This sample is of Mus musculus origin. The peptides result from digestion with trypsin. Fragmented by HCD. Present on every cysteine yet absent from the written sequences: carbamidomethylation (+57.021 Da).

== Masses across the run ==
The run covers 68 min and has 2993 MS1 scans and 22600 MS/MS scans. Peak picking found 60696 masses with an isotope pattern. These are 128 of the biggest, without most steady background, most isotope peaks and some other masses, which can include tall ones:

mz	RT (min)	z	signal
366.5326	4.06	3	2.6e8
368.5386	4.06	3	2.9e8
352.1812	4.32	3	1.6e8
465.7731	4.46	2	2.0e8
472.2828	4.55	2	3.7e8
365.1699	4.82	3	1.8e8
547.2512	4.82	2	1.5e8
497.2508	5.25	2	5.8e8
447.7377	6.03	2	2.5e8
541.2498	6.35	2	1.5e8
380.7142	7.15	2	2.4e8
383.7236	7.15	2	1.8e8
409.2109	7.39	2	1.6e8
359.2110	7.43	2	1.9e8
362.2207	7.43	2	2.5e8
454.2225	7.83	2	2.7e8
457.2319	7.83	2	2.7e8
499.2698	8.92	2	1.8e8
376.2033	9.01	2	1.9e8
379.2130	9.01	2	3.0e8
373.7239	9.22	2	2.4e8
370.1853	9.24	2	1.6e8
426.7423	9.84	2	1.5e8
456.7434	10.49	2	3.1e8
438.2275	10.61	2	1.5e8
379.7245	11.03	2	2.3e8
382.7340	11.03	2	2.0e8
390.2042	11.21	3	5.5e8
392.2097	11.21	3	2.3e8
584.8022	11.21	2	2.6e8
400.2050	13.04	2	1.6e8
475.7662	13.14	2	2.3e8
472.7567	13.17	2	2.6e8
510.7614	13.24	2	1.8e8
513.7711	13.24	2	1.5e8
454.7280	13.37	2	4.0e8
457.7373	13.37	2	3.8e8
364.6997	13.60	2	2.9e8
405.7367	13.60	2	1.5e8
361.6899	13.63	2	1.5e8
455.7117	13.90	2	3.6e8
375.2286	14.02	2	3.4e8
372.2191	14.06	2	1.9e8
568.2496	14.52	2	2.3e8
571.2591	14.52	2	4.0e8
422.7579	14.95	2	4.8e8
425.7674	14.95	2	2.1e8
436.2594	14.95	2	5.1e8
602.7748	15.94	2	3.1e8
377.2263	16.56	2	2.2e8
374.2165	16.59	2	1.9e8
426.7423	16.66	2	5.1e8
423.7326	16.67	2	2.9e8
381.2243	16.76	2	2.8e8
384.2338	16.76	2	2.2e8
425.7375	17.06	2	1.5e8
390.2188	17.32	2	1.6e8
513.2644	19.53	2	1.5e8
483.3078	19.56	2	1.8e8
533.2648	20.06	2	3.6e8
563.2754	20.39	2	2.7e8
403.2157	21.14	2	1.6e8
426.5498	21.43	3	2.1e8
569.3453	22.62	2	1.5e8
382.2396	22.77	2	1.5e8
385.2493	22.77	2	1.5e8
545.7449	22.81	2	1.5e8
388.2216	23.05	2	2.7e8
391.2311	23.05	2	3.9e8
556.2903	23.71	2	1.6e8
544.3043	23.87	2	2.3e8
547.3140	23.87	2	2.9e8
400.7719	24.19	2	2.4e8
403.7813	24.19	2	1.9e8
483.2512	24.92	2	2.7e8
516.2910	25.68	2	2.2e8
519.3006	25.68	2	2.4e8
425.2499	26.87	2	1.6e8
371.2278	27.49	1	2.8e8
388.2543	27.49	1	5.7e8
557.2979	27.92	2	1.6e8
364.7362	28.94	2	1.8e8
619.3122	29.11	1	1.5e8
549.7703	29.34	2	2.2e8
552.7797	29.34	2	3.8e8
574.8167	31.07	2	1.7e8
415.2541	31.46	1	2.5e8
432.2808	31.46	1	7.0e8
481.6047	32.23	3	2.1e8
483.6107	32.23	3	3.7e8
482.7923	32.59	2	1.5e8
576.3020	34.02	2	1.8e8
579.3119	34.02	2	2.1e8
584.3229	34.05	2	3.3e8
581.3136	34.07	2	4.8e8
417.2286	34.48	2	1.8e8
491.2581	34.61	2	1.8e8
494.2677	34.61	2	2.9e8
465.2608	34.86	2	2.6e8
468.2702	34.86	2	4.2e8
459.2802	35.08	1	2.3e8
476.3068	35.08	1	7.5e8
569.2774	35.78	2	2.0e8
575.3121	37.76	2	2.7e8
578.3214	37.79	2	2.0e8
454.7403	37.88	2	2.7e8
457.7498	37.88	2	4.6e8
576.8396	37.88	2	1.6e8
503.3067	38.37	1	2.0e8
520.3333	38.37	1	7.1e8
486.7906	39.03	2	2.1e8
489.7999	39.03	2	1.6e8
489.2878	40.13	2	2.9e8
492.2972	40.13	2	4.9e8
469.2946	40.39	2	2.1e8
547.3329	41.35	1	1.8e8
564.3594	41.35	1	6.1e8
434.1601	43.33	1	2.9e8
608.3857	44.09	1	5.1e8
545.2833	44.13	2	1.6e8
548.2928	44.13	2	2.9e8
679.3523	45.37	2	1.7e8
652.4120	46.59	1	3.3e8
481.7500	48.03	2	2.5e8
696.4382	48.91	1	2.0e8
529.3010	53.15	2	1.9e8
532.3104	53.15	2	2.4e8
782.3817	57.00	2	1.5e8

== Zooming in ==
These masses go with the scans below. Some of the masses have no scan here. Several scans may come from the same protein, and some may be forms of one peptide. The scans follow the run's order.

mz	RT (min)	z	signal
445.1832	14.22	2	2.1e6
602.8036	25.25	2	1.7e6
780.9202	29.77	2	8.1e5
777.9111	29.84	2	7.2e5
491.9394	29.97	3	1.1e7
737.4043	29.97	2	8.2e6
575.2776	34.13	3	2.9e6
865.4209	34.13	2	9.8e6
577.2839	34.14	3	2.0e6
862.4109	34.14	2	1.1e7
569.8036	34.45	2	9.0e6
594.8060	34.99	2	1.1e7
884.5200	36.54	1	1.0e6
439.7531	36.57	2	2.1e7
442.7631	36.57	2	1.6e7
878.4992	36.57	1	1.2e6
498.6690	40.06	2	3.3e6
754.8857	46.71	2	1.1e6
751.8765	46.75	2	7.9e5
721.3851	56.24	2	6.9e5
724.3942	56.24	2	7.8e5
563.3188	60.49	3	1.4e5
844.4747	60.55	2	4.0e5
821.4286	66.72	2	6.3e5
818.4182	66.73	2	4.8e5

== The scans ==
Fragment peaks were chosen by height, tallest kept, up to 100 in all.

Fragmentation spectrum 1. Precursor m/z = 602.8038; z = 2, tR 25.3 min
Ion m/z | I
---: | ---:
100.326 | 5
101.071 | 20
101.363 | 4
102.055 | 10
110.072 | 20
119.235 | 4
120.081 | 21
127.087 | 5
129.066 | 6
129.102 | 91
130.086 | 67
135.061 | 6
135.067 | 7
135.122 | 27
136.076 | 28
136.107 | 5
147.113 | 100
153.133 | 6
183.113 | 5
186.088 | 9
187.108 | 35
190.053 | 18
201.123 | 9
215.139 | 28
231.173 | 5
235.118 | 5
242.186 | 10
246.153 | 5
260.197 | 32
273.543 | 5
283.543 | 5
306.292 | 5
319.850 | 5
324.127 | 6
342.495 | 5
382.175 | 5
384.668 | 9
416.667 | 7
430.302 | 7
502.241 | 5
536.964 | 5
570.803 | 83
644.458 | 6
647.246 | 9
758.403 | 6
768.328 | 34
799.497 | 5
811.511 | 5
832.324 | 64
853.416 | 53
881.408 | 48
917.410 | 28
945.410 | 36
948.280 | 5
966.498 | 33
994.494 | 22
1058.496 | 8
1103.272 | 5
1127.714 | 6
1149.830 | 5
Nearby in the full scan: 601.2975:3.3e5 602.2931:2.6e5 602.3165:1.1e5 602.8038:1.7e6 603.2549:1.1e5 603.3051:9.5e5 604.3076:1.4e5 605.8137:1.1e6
Peak annotations: 147.113 (y1 +K); 260.197 (y2 +L); 430.302 (y4 +GL); 190.053 (b1 +(+42.01)-M(+15.99)); 647.246 (b5); 324.127 (b5^2); 832.324 (b7 +QG); 416.667 (b7^2); 945.410 (b8 +L); 1058.496 (b9 +L); 129.102 (y1-H2O); 130.086 (y1-NH3); 242.186 (y2-H2O); 768.328 (b7-CH4SO); 881.408 (b8-CH4SO); 994.494 (b9-CH4SO); 917.410 (a8); 570.803 (p-CH4SO^2); 101.071 (imm Q); 102.055 (imm E)
Potential peptides:
  (+42.01)-M(+15.99)DRGEQGLLK (prob. 0.99)
Source protein: Isoform 2 of Tumor protein D52 (Tpd52, Q62393-2) (or a close relative)

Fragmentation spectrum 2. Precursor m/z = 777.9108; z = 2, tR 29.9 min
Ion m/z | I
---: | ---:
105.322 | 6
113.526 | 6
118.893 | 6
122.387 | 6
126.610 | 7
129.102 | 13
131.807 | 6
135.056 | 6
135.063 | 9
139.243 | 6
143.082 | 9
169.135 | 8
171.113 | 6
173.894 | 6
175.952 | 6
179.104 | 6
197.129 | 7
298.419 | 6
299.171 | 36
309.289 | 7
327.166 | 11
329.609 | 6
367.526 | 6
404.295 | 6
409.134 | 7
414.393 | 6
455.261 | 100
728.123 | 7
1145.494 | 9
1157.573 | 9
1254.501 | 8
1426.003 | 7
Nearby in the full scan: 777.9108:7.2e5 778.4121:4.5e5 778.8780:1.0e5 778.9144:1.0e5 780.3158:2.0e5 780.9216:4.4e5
Peak annotations: 455.261 (y4); 1157.573 (y11); 143.082 (b2 +AA); 299.171 (b4 +VG); 129.102 (y1-H2O); 171.113 (internal AV)
Potential peptides:
  AAVGVTGNDITTPPNK (prob. 0.90)
Source protein: Microtubule-associated protein 4 (Map4, P27546)

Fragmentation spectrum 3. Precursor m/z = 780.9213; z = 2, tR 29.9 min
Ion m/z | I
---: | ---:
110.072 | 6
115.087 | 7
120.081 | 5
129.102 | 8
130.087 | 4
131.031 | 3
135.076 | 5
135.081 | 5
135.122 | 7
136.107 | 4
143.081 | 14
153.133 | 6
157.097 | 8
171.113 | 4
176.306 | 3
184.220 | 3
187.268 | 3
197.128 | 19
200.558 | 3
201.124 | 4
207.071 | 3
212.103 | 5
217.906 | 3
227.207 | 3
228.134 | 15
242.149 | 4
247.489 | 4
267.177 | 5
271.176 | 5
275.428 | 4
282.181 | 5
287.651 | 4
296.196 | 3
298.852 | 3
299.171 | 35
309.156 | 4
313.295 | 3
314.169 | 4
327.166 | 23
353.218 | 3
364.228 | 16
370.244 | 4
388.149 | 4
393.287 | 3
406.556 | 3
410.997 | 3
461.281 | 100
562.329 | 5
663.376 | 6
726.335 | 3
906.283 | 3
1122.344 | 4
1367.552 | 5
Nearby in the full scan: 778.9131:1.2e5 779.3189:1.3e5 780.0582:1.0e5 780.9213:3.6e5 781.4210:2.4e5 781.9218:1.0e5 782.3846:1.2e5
Relative to scan 2, this peptide measures about 6.02 Da heavier. Recurring here: that scan's b2 and b4. Moved by the same mass: scan 2's y4 to 461.281.
Peak annotations: 153.133 (y1 +K(+6.02)); 267.177 (y2 +N); 364.228 (y3 +P); 461.281 (y4 +P); 562.329 (y5 +T); 663.376 (y6 +T); 143.081 (b2 +AA); 242.149 (b3 +V); 299.171 (b4 +G); 135.122 (y1-H2O); 136.107 (y1-NH3); 115.087 (a2); 271.176 (a4); 129.102 (internal VG-CO); 157.097 (internal VG); 171.113 (internal AV); 201.124 (internal VT); 212.103 (internal PN); 228.134 (internal AVG); 309.156 (internal PPN); 388.149 (internal TGND)
Potential peptides:
  AAVGVTGNDITTPPNK(+6.02) (prob. 0.99)
Source protein: Microtubule-associated protein 4 (Map4, P27546)

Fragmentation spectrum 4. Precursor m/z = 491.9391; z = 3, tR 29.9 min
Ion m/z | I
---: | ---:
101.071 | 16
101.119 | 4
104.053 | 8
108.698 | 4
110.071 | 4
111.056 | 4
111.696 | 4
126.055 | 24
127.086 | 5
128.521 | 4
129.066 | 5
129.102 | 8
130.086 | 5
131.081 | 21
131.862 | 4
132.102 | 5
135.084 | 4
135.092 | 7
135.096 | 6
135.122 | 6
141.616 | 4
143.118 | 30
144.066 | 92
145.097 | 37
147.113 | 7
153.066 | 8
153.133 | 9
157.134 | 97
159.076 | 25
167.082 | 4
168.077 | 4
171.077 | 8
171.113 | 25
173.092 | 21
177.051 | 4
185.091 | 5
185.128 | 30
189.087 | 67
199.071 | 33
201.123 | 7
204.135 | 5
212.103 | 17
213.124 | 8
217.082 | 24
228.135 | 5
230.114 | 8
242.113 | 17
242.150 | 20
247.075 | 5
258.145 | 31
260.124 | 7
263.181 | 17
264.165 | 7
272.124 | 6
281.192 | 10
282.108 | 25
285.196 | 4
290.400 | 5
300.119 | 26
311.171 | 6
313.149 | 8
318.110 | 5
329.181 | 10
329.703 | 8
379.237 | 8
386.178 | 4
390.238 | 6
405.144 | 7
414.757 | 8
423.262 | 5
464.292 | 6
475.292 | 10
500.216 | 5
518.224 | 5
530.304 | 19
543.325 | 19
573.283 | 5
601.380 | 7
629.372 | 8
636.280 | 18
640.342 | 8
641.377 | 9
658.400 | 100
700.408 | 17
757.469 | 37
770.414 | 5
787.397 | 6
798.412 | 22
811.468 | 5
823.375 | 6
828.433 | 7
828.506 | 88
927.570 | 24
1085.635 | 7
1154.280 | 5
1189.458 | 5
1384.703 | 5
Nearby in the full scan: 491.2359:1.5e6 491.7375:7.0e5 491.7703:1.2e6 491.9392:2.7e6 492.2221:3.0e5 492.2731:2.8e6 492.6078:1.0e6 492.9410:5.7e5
Peak annotations: 147.113 (y1 +K); 204.135 (y2 +G); 601.380 (y5 +LRQ); 658.400 (y6 +G); 329.703 (y6^2); 757.469 (y7 +V); 379.237 (y7^2); 828.506 (y8 +A); 414.757 (y8^2); 927.570 (y9 +V); 464.292 (y9^2); 1085.635 (y11 +SA); 543.325 (y11^2); 629.372 (y13^2 +TA); 217.082 (b2 +DT); 129.102 (y1-H2O); 130.086 (y1-NH3); 641.377 (y6-NH3); 199.071 (b2-H2O); 300.119 (b3-H2O); 189.087 (a2); 212.103 (internal ASA-H2O); 228.135 (internal AVG); 230.114 (internal ASA); 242.113 (internal TAS-H2O); 242.150 (internal AVA); 258.145 (internal SAV); 260.124 (internal TAS); 329.181 (internal ASAV); 101.071 (imm Q)
Potential peptides:
  DTTASAVAVGLRQGK (prob. 0.99)
Source protein: Trifunctional enzyme subunit alpha, mitochondrial (Hadha, Q8BMS1)

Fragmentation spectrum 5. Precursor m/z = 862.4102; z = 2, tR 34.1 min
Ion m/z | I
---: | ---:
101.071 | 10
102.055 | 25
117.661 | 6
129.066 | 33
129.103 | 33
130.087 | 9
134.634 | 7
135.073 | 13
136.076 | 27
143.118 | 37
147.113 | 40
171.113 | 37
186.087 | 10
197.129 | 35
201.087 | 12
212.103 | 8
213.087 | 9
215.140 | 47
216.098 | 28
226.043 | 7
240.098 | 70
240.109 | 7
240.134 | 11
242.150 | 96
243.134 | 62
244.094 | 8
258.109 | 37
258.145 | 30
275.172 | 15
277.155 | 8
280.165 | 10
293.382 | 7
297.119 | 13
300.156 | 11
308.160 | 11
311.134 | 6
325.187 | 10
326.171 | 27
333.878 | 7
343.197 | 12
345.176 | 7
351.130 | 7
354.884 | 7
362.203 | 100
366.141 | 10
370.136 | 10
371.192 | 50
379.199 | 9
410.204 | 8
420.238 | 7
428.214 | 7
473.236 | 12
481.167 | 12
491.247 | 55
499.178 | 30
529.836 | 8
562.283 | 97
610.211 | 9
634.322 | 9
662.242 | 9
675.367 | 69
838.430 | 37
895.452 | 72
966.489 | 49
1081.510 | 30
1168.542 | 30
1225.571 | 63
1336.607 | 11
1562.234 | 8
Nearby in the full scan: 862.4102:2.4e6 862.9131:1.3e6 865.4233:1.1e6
Peak annotations: 147.113 (y1 +K); 275.172 (y2 +Q); 362.203 (y3 +S); 491.247 (y4 +E); 562.283 (y5 +A); 675.367 (y6 +L); 838.430 (y7 +Y); 895.452 (y8 +G); 966.489 (y9 +A); 1081.510 (y10 +D); 1168.542 (y11 +S); 1225.571 (y12 +G); 129.066 (b2 +AG); 242.150 (b3 +L); 371.192 (b4 +E); 129.103 (y1-H2O); 130.087 (y1-NH3); 258.145 (y2-NH3); 345.176 (y3-NH3); 473.236 (y4-H2O); 1336.607 (y13-NH3); 101.071 (a2); 343.197 (a4); 143.118 (internal GL-CO); 171.113 (internal GL); 186.087 (internal QG); 201.087 (internal AE); 215.140 (internal LE-CO); 216.098 (internal SQ); 240.098 (internal EQ-H2O); 243.134 (internal LE); 244.094 (internal DAG); 258.109 (internal EQ); 277.155 (internal YL); 300.156 (internal GLE); 428.214 (internal GLEQ); 102.055 (imm E); 136.076 (imm Y)
Potential peptides:
  AGLEQGSDAGYLAESQK (prob. 0.99)
Source protein: Trifunctional enzyme subunit alpha, mitochondrial (Hadha, Q8BMS1)

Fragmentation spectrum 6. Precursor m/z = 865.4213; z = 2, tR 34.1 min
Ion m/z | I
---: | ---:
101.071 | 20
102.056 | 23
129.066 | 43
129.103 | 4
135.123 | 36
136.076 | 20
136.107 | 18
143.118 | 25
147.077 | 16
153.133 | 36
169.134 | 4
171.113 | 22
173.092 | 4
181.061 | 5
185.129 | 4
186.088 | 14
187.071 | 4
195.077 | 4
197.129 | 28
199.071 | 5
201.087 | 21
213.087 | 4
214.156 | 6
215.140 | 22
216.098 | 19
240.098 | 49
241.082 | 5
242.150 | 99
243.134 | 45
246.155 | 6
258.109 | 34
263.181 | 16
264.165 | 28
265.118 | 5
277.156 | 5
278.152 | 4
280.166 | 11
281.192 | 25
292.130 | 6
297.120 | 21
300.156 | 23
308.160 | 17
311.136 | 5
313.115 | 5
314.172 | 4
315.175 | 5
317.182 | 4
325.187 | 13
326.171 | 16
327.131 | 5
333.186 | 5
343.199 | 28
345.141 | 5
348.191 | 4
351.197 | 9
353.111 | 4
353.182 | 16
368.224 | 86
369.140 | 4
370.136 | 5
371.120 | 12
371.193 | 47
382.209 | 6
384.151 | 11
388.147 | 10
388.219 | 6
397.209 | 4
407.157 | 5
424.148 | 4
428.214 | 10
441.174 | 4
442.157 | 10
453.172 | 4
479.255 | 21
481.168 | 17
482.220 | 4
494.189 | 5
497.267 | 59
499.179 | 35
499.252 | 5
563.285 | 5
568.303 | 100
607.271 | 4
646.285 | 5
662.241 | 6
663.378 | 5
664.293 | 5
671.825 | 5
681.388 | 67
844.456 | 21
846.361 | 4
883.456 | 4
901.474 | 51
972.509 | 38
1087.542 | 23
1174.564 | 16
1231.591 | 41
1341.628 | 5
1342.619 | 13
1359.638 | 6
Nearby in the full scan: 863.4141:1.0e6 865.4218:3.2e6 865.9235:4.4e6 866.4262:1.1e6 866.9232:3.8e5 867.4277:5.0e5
Compared with scan 5, this peptide measures about 6.02 Da heavier. The peaks in common include scan 5's b2, b3 and b4. Shifted by that mass: scan 5's y1 to 153.133, y2 to 281.192, y3 to 368.224, y4 to 497.267, y5 to 568.303.
Peak annotations: 153.133 (y1 +K(+6.02)); 281.192 (y2 +Q); 368.224 (y3 +S); 497.267 (y4 +E); 568.303 (y5 +A); 681.388 (y6 +L); 844.456 (y7 +Y); 901.474 (y8 +G); 972.509 (y9 +A); 1087.542 (y10 +D); 1174.564 (y11 +S); 1231.591 (y12 +G); 1359.638 (y13 +Q); 129.066 (b2 +AG); 242.150 (b3 +L); 371.193 (b4 +E); 499.252 (b5 +Q); 135.123 (y1-H2O); 136.107 (y1-NH3); 263.181 (y2-H2O); 264.165 (y2-NH3); 351.197 (y3-NH3); 479.255 (y4-H2O); 663.378 (y6-H2O); 883.456 (y8-H2O); 1341.628 (y13-H2O); 1342.619 (y13-NH3); 353.182 (b4-H2O); 482.220 (b5-NH3); 101.071 (a2); 214.156 (a3); 343.199 (a4); 143.118 (internal GL-CO); 171.113 (internal GL); 173.092 (internal AE-CO); 185.129 (internal LA); 186.088 (internal QG); 187.071 (internal DA); 201.087 (internal AE); 215.140 (internal LE-CO); 216.098 (internal SQ); 240.098 (internal EQ-H2O); 243.134 (internal LE); 258.109 (internal EQ); 277.156 (internal YL); 292.130 (internal AGY); 300.156 (internal GLE); 314.172 (internal LAE); 327.131 (internal ESQ-H2O); 345.141 (internal ESQ); 348.191 (internal YLA); 388.147 (internal QGSD); 407.157 (internal DAGY); 428.214 (internal GLEQ); 102.056 (imm E); 136.076 (imm Y)
Potential peptides:
  AGLEQGSDAGYLAESQK(+6.02) (prob. 0.99)
Source protein: Trifunctional enzyme subunit alpha, mitochondrial (Hadha, Q8BMS1)

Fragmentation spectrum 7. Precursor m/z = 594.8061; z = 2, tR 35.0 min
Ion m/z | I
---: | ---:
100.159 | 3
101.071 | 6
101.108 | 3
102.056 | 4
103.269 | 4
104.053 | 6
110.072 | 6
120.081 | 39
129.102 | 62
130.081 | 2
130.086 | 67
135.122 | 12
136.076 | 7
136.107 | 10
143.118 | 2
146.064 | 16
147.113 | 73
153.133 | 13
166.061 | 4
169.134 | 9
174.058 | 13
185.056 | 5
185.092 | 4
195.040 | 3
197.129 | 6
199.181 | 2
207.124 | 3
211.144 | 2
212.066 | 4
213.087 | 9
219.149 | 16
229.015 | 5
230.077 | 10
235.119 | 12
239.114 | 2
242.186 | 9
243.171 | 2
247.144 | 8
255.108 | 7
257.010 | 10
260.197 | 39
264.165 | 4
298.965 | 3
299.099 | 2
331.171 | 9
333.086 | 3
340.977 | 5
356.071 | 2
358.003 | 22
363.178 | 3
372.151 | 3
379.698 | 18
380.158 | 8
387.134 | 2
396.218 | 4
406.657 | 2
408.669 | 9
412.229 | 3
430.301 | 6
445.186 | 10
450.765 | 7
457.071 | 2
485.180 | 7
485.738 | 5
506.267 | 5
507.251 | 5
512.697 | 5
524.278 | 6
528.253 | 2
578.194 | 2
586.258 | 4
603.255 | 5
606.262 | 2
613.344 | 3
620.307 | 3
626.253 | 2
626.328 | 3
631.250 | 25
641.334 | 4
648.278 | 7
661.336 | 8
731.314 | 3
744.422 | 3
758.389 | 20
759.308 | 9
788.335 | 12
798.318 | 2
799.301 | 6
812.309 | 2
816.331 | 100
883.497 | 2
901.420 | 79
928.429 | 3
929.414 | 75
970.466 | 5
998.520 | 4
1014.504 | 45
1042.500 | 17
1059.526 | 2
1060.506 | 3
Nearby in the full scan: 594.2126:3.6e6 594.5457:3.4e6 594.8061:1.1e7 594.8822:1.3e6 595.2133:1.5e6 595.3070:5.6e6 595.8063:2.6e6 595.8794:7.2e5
Against scan 1, the neutral mass is about 16.00 Da lighter. The peaks in common include that scan's y1, y2 and y4. Moved by the same mass, divided by the ion's charge: that scan's b1 to 174.058, b5 to 631.250, b7 to 816.331, b7^2 to 408.669, b8 to 929.414.
Peak annotations: 147.113 (y1 +K); 260.197 (y2 +L); 430.301 (y4 +GL); 744.422 (y7 +GEQ); 450.765 (y8^2 +R); 174.058 (b1 +(+42.01)-M); 445.186 (b3 +DR); 631.250 (b5 +GE); 759.308 (b6 +Q); 380.158 (b6^2); 816.331 (b7 +G); 408.669 (b7^2); 929.414 (b8 +L); 1042.500 (b9 +L); 129.102 (y1-H2O); 130.086 (y1-NH3); 242.186 (y2-H2O); 243.171 (y2-NH3); 883.497 (y8-NH3); 998.520 (y9-NH3); 485.180 (b4-NH3); 798.318 (b7-H2O); 799.301 (b7-NH3); 146.064 (a1); 603.255 (a5); 731.314 (a6); 788.335 (a7); 901.420 (a8); 1014.504 (a9); 372.151 (internal GEQG); 101.071 (imm Q); 101.108 (imm K); 102.056 (imm E); 104.053 (imm M)
Potential peptides:
  (+42.01)-MDRGEQGLLK (prob. 0.99)
Source protein: Isoform 2 of Tumor protein D52 (Tpd52, Q62393-2) (or a close relative)

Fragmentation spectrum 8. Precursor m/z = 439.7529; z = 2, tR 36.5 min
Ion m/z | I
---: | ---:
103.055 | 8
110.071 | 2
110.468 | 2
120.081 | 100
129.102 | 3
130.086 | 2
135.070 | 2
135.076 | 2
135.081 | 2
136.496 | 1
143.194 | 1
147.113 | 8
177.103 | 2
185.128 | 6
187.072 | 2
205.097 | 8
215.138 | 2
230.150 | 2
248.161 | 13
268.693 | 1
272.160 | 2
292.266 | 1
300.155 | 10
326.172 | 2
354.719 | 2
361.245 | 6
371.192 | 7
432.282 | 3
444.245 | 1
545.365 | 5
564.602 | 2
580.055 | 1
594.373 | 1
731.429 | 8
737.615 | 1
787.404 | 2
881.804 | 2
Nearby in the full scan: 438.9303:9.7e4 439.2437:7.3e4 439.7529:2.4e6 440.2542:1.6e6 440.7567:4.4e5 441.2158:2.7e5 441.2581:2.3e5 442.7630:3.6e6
Peak annotations: 147.113 (y1 +K); 248.161 (y2 +T); 361.245 (y3 +L); 432.282 (y4 +A); 545.365 (y5 +L); 731.429 (y7 +GE); 205.097 (b2 +FG); 129.102 (y1-H2O); 130.086 (y1-NH3); 230.150 (y2-H2O); 177.103 (a2); 185.128 (internal LA); 187.072 (internal GE); 215.138 (internal LT); 300.155 (internal GEL); 371.192 (internal GELA); 120.081 (imm F)
Potential peptides:
  FGELALTK (prob. 0.99)
Source protein: Trifunctional enzyme subunit alpha, mitochondrial (Hadha, Q8BMS1)

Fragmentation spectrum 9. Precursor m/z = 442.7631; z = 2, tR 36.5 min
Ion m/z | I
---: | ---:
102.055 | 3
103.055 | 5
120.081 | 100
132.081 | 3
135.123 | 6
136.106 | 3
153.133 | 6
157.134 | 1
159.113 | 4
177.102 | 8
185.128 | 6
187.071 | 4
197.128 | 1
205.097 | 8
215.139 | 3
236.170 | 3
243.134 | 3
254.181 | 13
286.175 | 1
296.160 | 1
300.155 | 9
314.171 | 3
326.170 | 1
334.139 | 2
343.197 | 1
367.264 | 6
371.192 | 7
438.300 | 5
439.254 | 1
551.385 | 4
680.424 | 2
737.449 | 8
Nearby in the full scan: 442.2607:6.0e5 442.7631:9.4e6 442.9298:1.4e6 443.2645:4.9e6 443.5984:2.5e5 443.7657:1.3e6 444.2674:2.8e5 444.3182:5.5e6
Against scan 8, this peptide measures about 6.02 Da heavier. Shared peaks include scan 8's b2. Moved by the same mass: scan 8's y1 to 153.133, y2 to 254.181, y3 to 367.264, y4 to 438.300, y5 to 551.385.
Peak annotations: 153.133 (y1 +K(+6.02)); 254.181 (y2 +T); 367.264 (y3 +L); 438.300 (y4 +A); 551.385 (y5 +L); 680.424 (y6 +E); 737.449 (y7 +G); 205.097 (b2 +FG); 334.139 (b3 +E); 135.123 (y1-H2O); 136.106 (y1-NH3); 236.170 (y2-H2O); 177.102 (a2); 157.134 (internal LA-CO); 185.128 (internal LA); 187.071 (internal GE); 197.128 (internal LT-H2O); 215.139 (internal LT); 243.134 (internal EL); 286.175 (internal ALT); 296.160 (internal ELA-H2O); 300.155 (internal GEL); 314.171 (internal ELA); 371.192 (internal GELA); 102.055 (imm E); 120.081 (imm F)
Potential peptides:
  FGELALTK(+6.02) (prob. 0.99)
Source protein: Trifunctional enzyme subunit alpha, mitochondrial (Hadha, Q8BMS1)

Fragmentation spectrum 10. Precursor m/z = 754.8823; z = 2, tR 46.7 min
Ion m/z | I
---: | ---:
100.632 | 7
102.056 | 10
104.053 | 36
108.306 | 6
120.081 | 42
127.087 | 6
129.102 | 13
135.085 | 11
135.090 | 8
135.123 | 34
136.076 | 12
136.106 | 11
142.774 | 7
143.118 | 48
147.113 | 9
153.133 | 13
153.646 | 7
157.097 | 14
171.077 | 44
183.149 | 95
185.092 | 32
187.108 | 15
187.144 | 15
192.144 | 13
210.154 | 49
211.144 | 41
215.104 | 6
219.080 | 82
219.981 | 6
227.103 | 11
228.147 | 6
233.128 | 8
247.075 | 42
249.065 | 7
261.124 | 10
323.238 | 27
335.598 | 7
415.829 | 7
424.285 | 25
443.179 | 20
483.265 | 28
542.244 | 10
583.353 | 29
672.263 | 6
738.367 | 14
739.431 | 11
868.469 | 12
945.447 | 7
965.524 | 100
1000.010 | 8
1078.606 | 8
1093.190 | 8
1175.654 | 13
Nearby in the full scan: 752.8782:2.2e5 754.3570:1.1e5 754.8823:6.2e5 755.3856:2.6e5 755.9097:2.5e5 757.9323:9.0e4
Peak annotations: 153.133 (y1 +K(+6.02)); 210.154 (y2 +G); 323.238 (y3 +L); 424.285 (y4 +T); 739.431 (y7 +SEV); 868.469 (y8 +E); 965.524 (y9 +P); 483.265 (y9^2); 1078.606 (y10 +L); 1175.654 (y11 +P); 247.075 (b2 +DM); 135.123 (y1-H2O); 136.106 (y1-NH3); 192.144 (y2-H2O); 219.080 (a2); 157.097 (internal SP-CO); 183.149 (internal PL-CO); 185.092 (internal SP); 211.144 (internal PL); 227.103 (internal PE); 443.179 (internal PESE); 542.244 (internal PESEV); 102.056 (imm E); 104.053 (imm M)
Potential peptides:
  DMSPLPESEVTLGK(+6.02) (prob. 0.99)
Source protein: Microtubule-associated protein 4 (Map4, P27546)

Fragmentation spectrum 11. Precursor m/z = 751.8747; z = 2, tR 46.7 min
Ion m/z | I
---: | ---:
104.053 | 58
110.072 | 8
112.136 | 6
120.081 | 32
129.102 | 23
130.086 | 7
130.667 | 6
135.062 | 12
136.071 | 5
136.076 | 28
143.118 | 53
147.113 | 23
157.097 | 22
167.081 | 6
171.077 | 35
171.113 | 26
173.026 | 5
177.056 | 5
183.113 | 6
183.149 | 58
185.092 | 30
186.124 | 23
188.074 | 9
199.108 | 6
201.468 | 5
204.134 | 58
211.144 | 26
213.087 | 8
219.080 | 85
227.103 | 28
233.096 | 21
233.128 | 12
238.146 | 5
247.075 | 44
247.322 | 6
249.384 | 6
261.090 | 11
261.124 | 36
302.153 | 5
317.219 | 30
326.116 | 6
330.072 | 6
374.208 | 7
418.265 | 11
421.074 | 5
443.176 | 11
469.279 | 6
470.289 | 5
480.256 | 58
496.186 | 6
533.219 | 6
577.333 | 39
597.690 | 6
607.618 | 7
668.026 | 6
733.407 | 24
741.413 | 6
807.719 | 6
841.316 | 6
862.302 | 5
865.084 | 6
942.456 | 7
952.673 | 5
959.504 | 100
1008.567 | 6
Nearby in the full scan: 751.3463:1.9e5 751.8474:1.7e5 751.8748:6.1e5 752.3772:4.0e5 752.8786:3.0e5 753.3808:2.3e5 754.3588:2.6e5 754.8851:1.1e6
Compared with scan 10, the neutral mass is about 6.02 Da lighter. The peaks in common include scan 10's b2. Moved by the same mass: scan 10's y1 to 147.113, y2 to 204.134, y3 to 317.219, y4 to 418.265, y7 to 733.407.
Peak annotations: 147.113 (y1 +K); 204.134 (y2 +G); 317.219 (y3 +L); 418.265 (y4 +T); 733.407 (y7 +SEV); 959.504 (y9 +PE); 480.256 (y9^2); 247.075 (b2 +DM); 129.102 (y1-H2O); 130.086 (y1-NH3); 186.124 (y2-H2O); 219.080 (a2); 143.118 (internal LG-CO); 157.097 (internal SP-CO); 167.081 (internal SP-H2O); 171.113 (internal LG); 183.149 (internal PL-CO); 185.092 (internal SP); 199.108 (internal PE-CO); 211.144 (internal PL); 227.103 (internal PE); 443.176 (internal PESE); 104.053 (imm M)
Potential peptides:
  DMSPLPESEVTLGK (prob. 0.99)
Source protein: Microtubule-associated protein 4 (Map4, P27546)

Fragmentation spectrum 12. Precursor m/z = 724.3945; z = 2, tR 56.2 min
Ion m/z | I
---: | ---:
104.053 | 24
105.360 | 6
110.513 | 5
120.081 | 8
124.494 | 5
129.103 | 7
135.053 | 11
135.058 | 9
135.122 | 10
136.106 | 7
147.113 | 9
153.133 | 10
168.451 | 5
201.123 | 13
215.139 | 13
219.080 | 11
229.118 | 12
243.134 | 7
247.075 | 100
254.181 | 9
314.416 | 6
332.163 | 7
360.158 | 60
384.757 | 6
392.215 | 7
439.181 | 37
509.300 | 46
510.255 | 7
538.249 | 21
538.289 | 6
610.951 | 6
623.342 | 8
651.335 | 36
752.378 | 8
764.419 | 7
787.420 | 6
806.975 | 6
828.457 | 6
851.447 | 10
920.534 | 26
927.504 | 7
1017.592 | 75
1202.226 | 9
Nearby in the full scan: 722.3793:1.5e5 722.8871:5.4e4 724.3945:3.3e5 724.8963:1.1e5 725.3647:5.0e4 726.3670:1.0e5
Peak annotations: 153.133 (y1 +K(+6.02)); 254.181 (y2 +T); 920.534 (y8); 1017.592 (y9 +P); 509.300 (y9^2); 247.075 (b2 +MD); 360.158 (b3 +L); 135.122 (y1-H2O); 136.106 (y1-NH3); 219.080 (a2); 332.163 (a3); 201.123 (internal DL-CO); 215.139 (internal LT); 229.118 (internal DL); 439.181 (internal PPED); 538.249 (internal PPEDV); 651.335 (internal PPEDVL); 104.053 (imm M)
Potential peptides:
  MDLAPPEDVLLTK(+6.02) (prob. 0.99)
Source protein: Microtubule-associated protein 4 (Map4, P27546)

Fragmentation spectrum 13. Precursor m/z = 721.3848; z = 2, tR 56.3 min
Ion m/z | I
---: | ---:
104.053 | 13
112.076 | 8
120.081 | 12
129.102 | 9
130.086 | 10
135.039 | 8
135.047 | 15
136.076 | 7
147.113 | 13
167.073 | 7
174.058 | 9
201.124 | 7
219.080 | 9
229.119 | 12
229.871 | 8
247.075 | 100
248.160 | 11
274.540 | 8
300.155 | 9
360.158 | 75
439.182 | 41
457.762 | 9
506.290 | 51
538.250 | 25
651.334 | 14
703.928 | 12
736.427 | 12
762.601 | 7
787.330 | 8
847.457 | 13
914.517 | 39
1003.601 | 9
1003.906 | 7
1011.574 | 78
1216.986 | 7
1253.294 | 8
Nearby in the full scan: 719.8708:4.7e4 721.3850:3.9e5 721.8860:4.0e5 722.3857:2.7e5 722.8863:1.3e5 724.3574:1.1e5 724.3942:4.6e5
Against scan 12, this peptide measures about 6.02 Da lighter. Recurring here: scan 12's b2 and b3. Shifted by that mass, divided by the ion's charge: scan 12's y1 to 147.113, y2 to 248.160, y8 to 914.517, y9 to 1011.574, y9^2 to 506.290.
Peak annotations: 147.113 (y1 +K); 248.160 (y2 +T); 914.517 (y8); 457.762 (y8^2); 1011.574 (y9 +P); 506.290 (y9^2); 247.075 (b2 +MD); 360.158 (b3 +L); 129.102 (y1-H2O); 130.086 (y1-NH3); 219.080 (a2); 201.124 (internal DL-CO); 229.119 (internal DL); 300.155 (internal DLA); 439.182 (internal PPED); 538.250 (internal PPEDV); 651.334 (internal PPEDVL); 104.053 (imm M)
Potential peptides:
  MDLAPPEDVLLTK (prob. 0.99)
Source protein: Microtubule-associated protein 4 (Map4, P27546)

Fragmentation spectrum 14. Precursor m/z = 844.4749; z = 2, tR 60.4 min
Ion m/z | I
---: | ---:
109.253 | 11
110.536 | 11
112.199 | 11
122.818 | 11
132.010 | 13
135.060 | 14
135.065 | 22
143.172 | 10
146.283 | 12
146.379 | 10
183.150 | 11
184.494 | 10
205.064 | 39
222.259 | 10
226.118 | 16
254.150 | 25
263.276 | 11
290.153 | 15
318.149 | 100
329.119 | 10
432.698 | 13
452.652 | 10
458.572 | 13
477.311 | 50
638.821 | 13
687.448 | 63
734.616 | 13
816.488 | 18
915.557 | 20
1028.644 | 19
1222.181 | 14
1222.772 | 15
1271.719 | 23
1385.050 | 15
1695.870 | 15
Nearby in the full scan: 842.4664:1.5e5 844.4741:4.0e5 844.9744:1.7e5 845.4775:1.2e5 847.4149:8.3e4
Peak annotations: 477.311 (y5); 687.448 (y7 +PL); 816.488 (y8 +E); 915.557 (y9 +V); 1028.644 (y10 +L); 1271.719 (y12 +DQ); 205.064 (b2 +M(+15.99)G); 318.149 (b3 +L); 254.150 (b3-CH4SO); 290.153 (a3)
Potential peptides:
  M(+15.99)GLVDQLVEPLGPGIK(+6.02) (prob. 0.99)
Source protein: Trifunctional enzyme subunit alpha, mitochondrial (Hadha, Q8BMS1)

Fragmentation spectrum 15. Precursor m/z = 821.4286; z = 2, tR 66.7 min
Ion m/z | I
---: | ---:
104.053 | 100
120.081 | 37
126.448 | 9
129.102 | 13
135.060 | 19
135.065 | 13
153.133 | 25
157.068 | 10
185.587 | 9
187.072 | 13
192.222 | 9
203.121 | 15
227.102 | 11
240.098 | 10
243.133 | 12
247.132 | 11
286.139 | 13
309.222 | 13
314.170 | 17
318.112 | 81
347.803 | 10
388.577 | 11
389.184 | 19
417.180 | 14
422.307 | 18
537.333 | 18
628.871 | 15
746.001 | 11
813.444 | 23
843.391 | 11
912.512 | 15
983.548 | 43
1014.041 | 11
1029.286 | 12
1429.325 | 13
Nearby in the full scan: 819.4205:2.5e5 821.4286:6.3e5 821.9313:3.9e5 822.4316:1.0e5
Peak annotations: 153.133 (y1 +K(+6.02)); 309.222 (y3 +GV); 422.307 (y4 +L); 537.333 (y5 +D); 813.444 (y7 +FE); 912.512 (y8 +V); 983.548 (y9 +A); 187.072 (b2 +AD); 318.112 (b3 +M); 417.180 (b4 +V); 389.184 (a4); 243.133 (internal IE); 286.139 (internal DLG); 314.170 (internal IEA); 104.053 (imm M); 120.081 (imm F)
Potential peptides:
  ADMVIEAVFEDLGVK(+6.02) (prob. 0.99)
Source protein: Trifunctional enzyme subunit alpha, mitochondrial (Hadha, Q8BMS1)

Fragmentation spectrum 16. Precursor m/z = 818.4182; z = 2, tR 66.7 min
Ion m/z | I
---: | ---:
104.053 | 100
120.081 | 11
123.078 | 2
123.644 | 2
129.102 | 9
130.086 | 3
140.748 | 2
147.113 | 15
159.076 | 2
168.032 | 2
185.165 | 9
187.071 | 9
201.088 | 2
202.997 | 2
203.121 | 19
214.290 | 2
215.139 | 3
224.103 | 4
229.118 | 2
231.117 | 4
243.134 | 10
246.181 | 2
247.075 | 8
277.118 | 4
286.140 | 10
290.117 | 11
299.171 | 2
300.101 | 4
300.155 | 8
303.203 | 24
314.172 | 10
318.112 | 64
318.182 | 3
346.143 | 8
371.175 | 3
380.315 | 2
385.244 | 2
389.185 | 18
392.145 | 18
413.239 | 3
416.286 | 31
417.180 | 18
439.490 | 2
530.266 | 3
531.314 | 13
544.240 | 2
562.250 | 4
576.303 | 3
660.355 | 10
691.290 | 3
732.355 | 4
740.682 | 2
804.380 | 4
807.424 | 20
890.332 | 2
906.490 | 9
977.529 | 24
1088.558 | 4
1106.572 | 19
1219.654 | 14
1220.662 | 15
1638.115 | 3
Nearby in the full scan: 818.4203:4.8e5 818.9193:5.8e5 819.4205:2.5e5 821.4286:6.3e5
Compared with scan 15, the neutral mass is about 6.02 Da lighter. The peaks in common include that scan's b2, b3 and b4. Shifted by that mass: that scan's y1 to 147.113, y3 to 303.203, y4 to 416.286, y5 to 531.314, y7 to 807.424.
Peak annotations: 147.113 (y1 +K); 246.181 (y2 +V); 303.203 (y3 +G); 416.286 (y4 +L); 531.314 (y5 +D); 660.355 (y6 +E); 807.424 (y7 +F); 906.490 (y8 +V); 977.529 (y9 +A); 1106.572 (y10 +E); 1219.654 (y11 +I); 187.071 (b2 +AD); 318.112 (b3 +M); 417.180 (b4 +V); 530.266 (b5 +I); 129.102 (y1-H2O); 130.086 (y1-NH3); 1088.558 (y10-H2O); 300.101 (b3-H2O); 159.076 (a2); 290.117 (a3); 389.185 (a4); 201.088 (internal EA); 203.121 (internal MV-CO); 215.139 (internal IE-CO); 229.118 (internal DL); 231.117 (internal MV); 243.134 (internal IE); 247.075 (internal DM); 277.118 (internal FE); 286.140 (internal DLG); 300.155 (internal EAV); 314.172 (internal IEA); 318.182 (internal AVF); 346.143 (internal DMV); 392.145 (internal FED); 413.239 (internal VIEA); 104.053 (imm M); 120.081 (imm F); 1220.662 (y11+i)
Potential peptides:
  ADMVIEAVFEDLGVK (prob. 0.99)
Source protein: Trifunctional enzyme subunit alpha, mitochondrial (Hadha, Q8BMS1)

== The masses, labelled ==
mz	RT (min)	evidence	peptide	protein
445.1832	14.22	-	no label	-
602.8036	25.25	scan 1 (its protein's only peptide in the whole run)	(+42.01)-M(+15.99)DRGEQGLLK	Tpd52 (or a close relative) (rests on one peptide)
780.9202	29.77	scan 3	AAVGVTGNDITTPPNK(+6.02)	Map4
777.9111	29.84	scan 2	AAVGVTGNDITTPPNK	Map4
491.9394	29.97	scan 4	DTTASAVAVGLRQGK	Hadha
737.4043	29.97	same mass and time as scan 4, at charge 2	DTTASAVAVGLRQGK	Hadha
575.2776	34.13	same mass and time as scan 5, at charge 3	AGLEQGSDAGYLAESQK	Hadha
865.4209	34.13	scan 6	AGLEQGSDAGYLAESQK(+6.02)	Hadha
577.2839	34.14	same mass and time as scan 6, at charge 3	AGLEQGSDAGYLAESQK(+6.02)	Hadha
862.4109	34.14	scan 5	AGLEQGSDAGYLAESQK	Hadha
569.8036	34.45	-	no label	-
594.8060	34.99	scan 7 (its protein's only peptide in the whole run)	(+42.01)-MDRGEQGLLK	Tpd52 (or a close relative) (rests on one peptide)
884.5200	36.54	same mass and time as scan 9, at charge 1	FGELALTK(+6.02)	Hadha
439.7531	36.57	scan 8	FGELALTK	Hadha
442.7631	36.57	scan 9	FGELALTK(+6.02)	Hadha
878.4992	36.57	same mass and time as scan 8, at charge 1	FGELALTK	Hadha
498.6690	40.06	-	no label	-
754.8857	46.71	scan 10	DMSPLPESEVTLGK(+6.02)	Map4
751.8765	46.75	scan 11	DMSPLPESEVTLGK	Map4
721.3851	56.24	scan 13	MDLAPPEDVLLTK	Map4
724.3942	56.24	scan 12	MDLAPPEDVLLTK(+6.02)	Map4
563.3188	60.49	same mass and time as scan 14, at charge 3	M(+15.99)GLVDQLVEPLGPGIK(+6.02)	Hadha
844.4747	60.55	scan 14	M(+15.99)GLVDQLVEPLGPGIK(+6.02)	Hadha
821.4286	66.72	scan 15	ADMVIEAVFEDLGVK(+6.02)	Hadha
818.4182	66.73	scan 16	ADMVIEAVFEDLGVK	Hadha

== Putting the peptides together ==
- Scans 2, 3, 10, 11, 12 and 13: 3 peptides of Microtubule-associated protein 4 (Map4, P27546). These scans cover residues 357-369, 473-486 and 647-662 of its 1125 residues.
- Scans 4, 5, 6, 8, 9, 14, 15 and 16: 5 peptides of Trifunctional enzyme subunit alpha, mitochondrial (Hadha, Q8BMS1). These scans cover residues 215-230, 310-334, 441-455 and 520-534 of its 763 residues.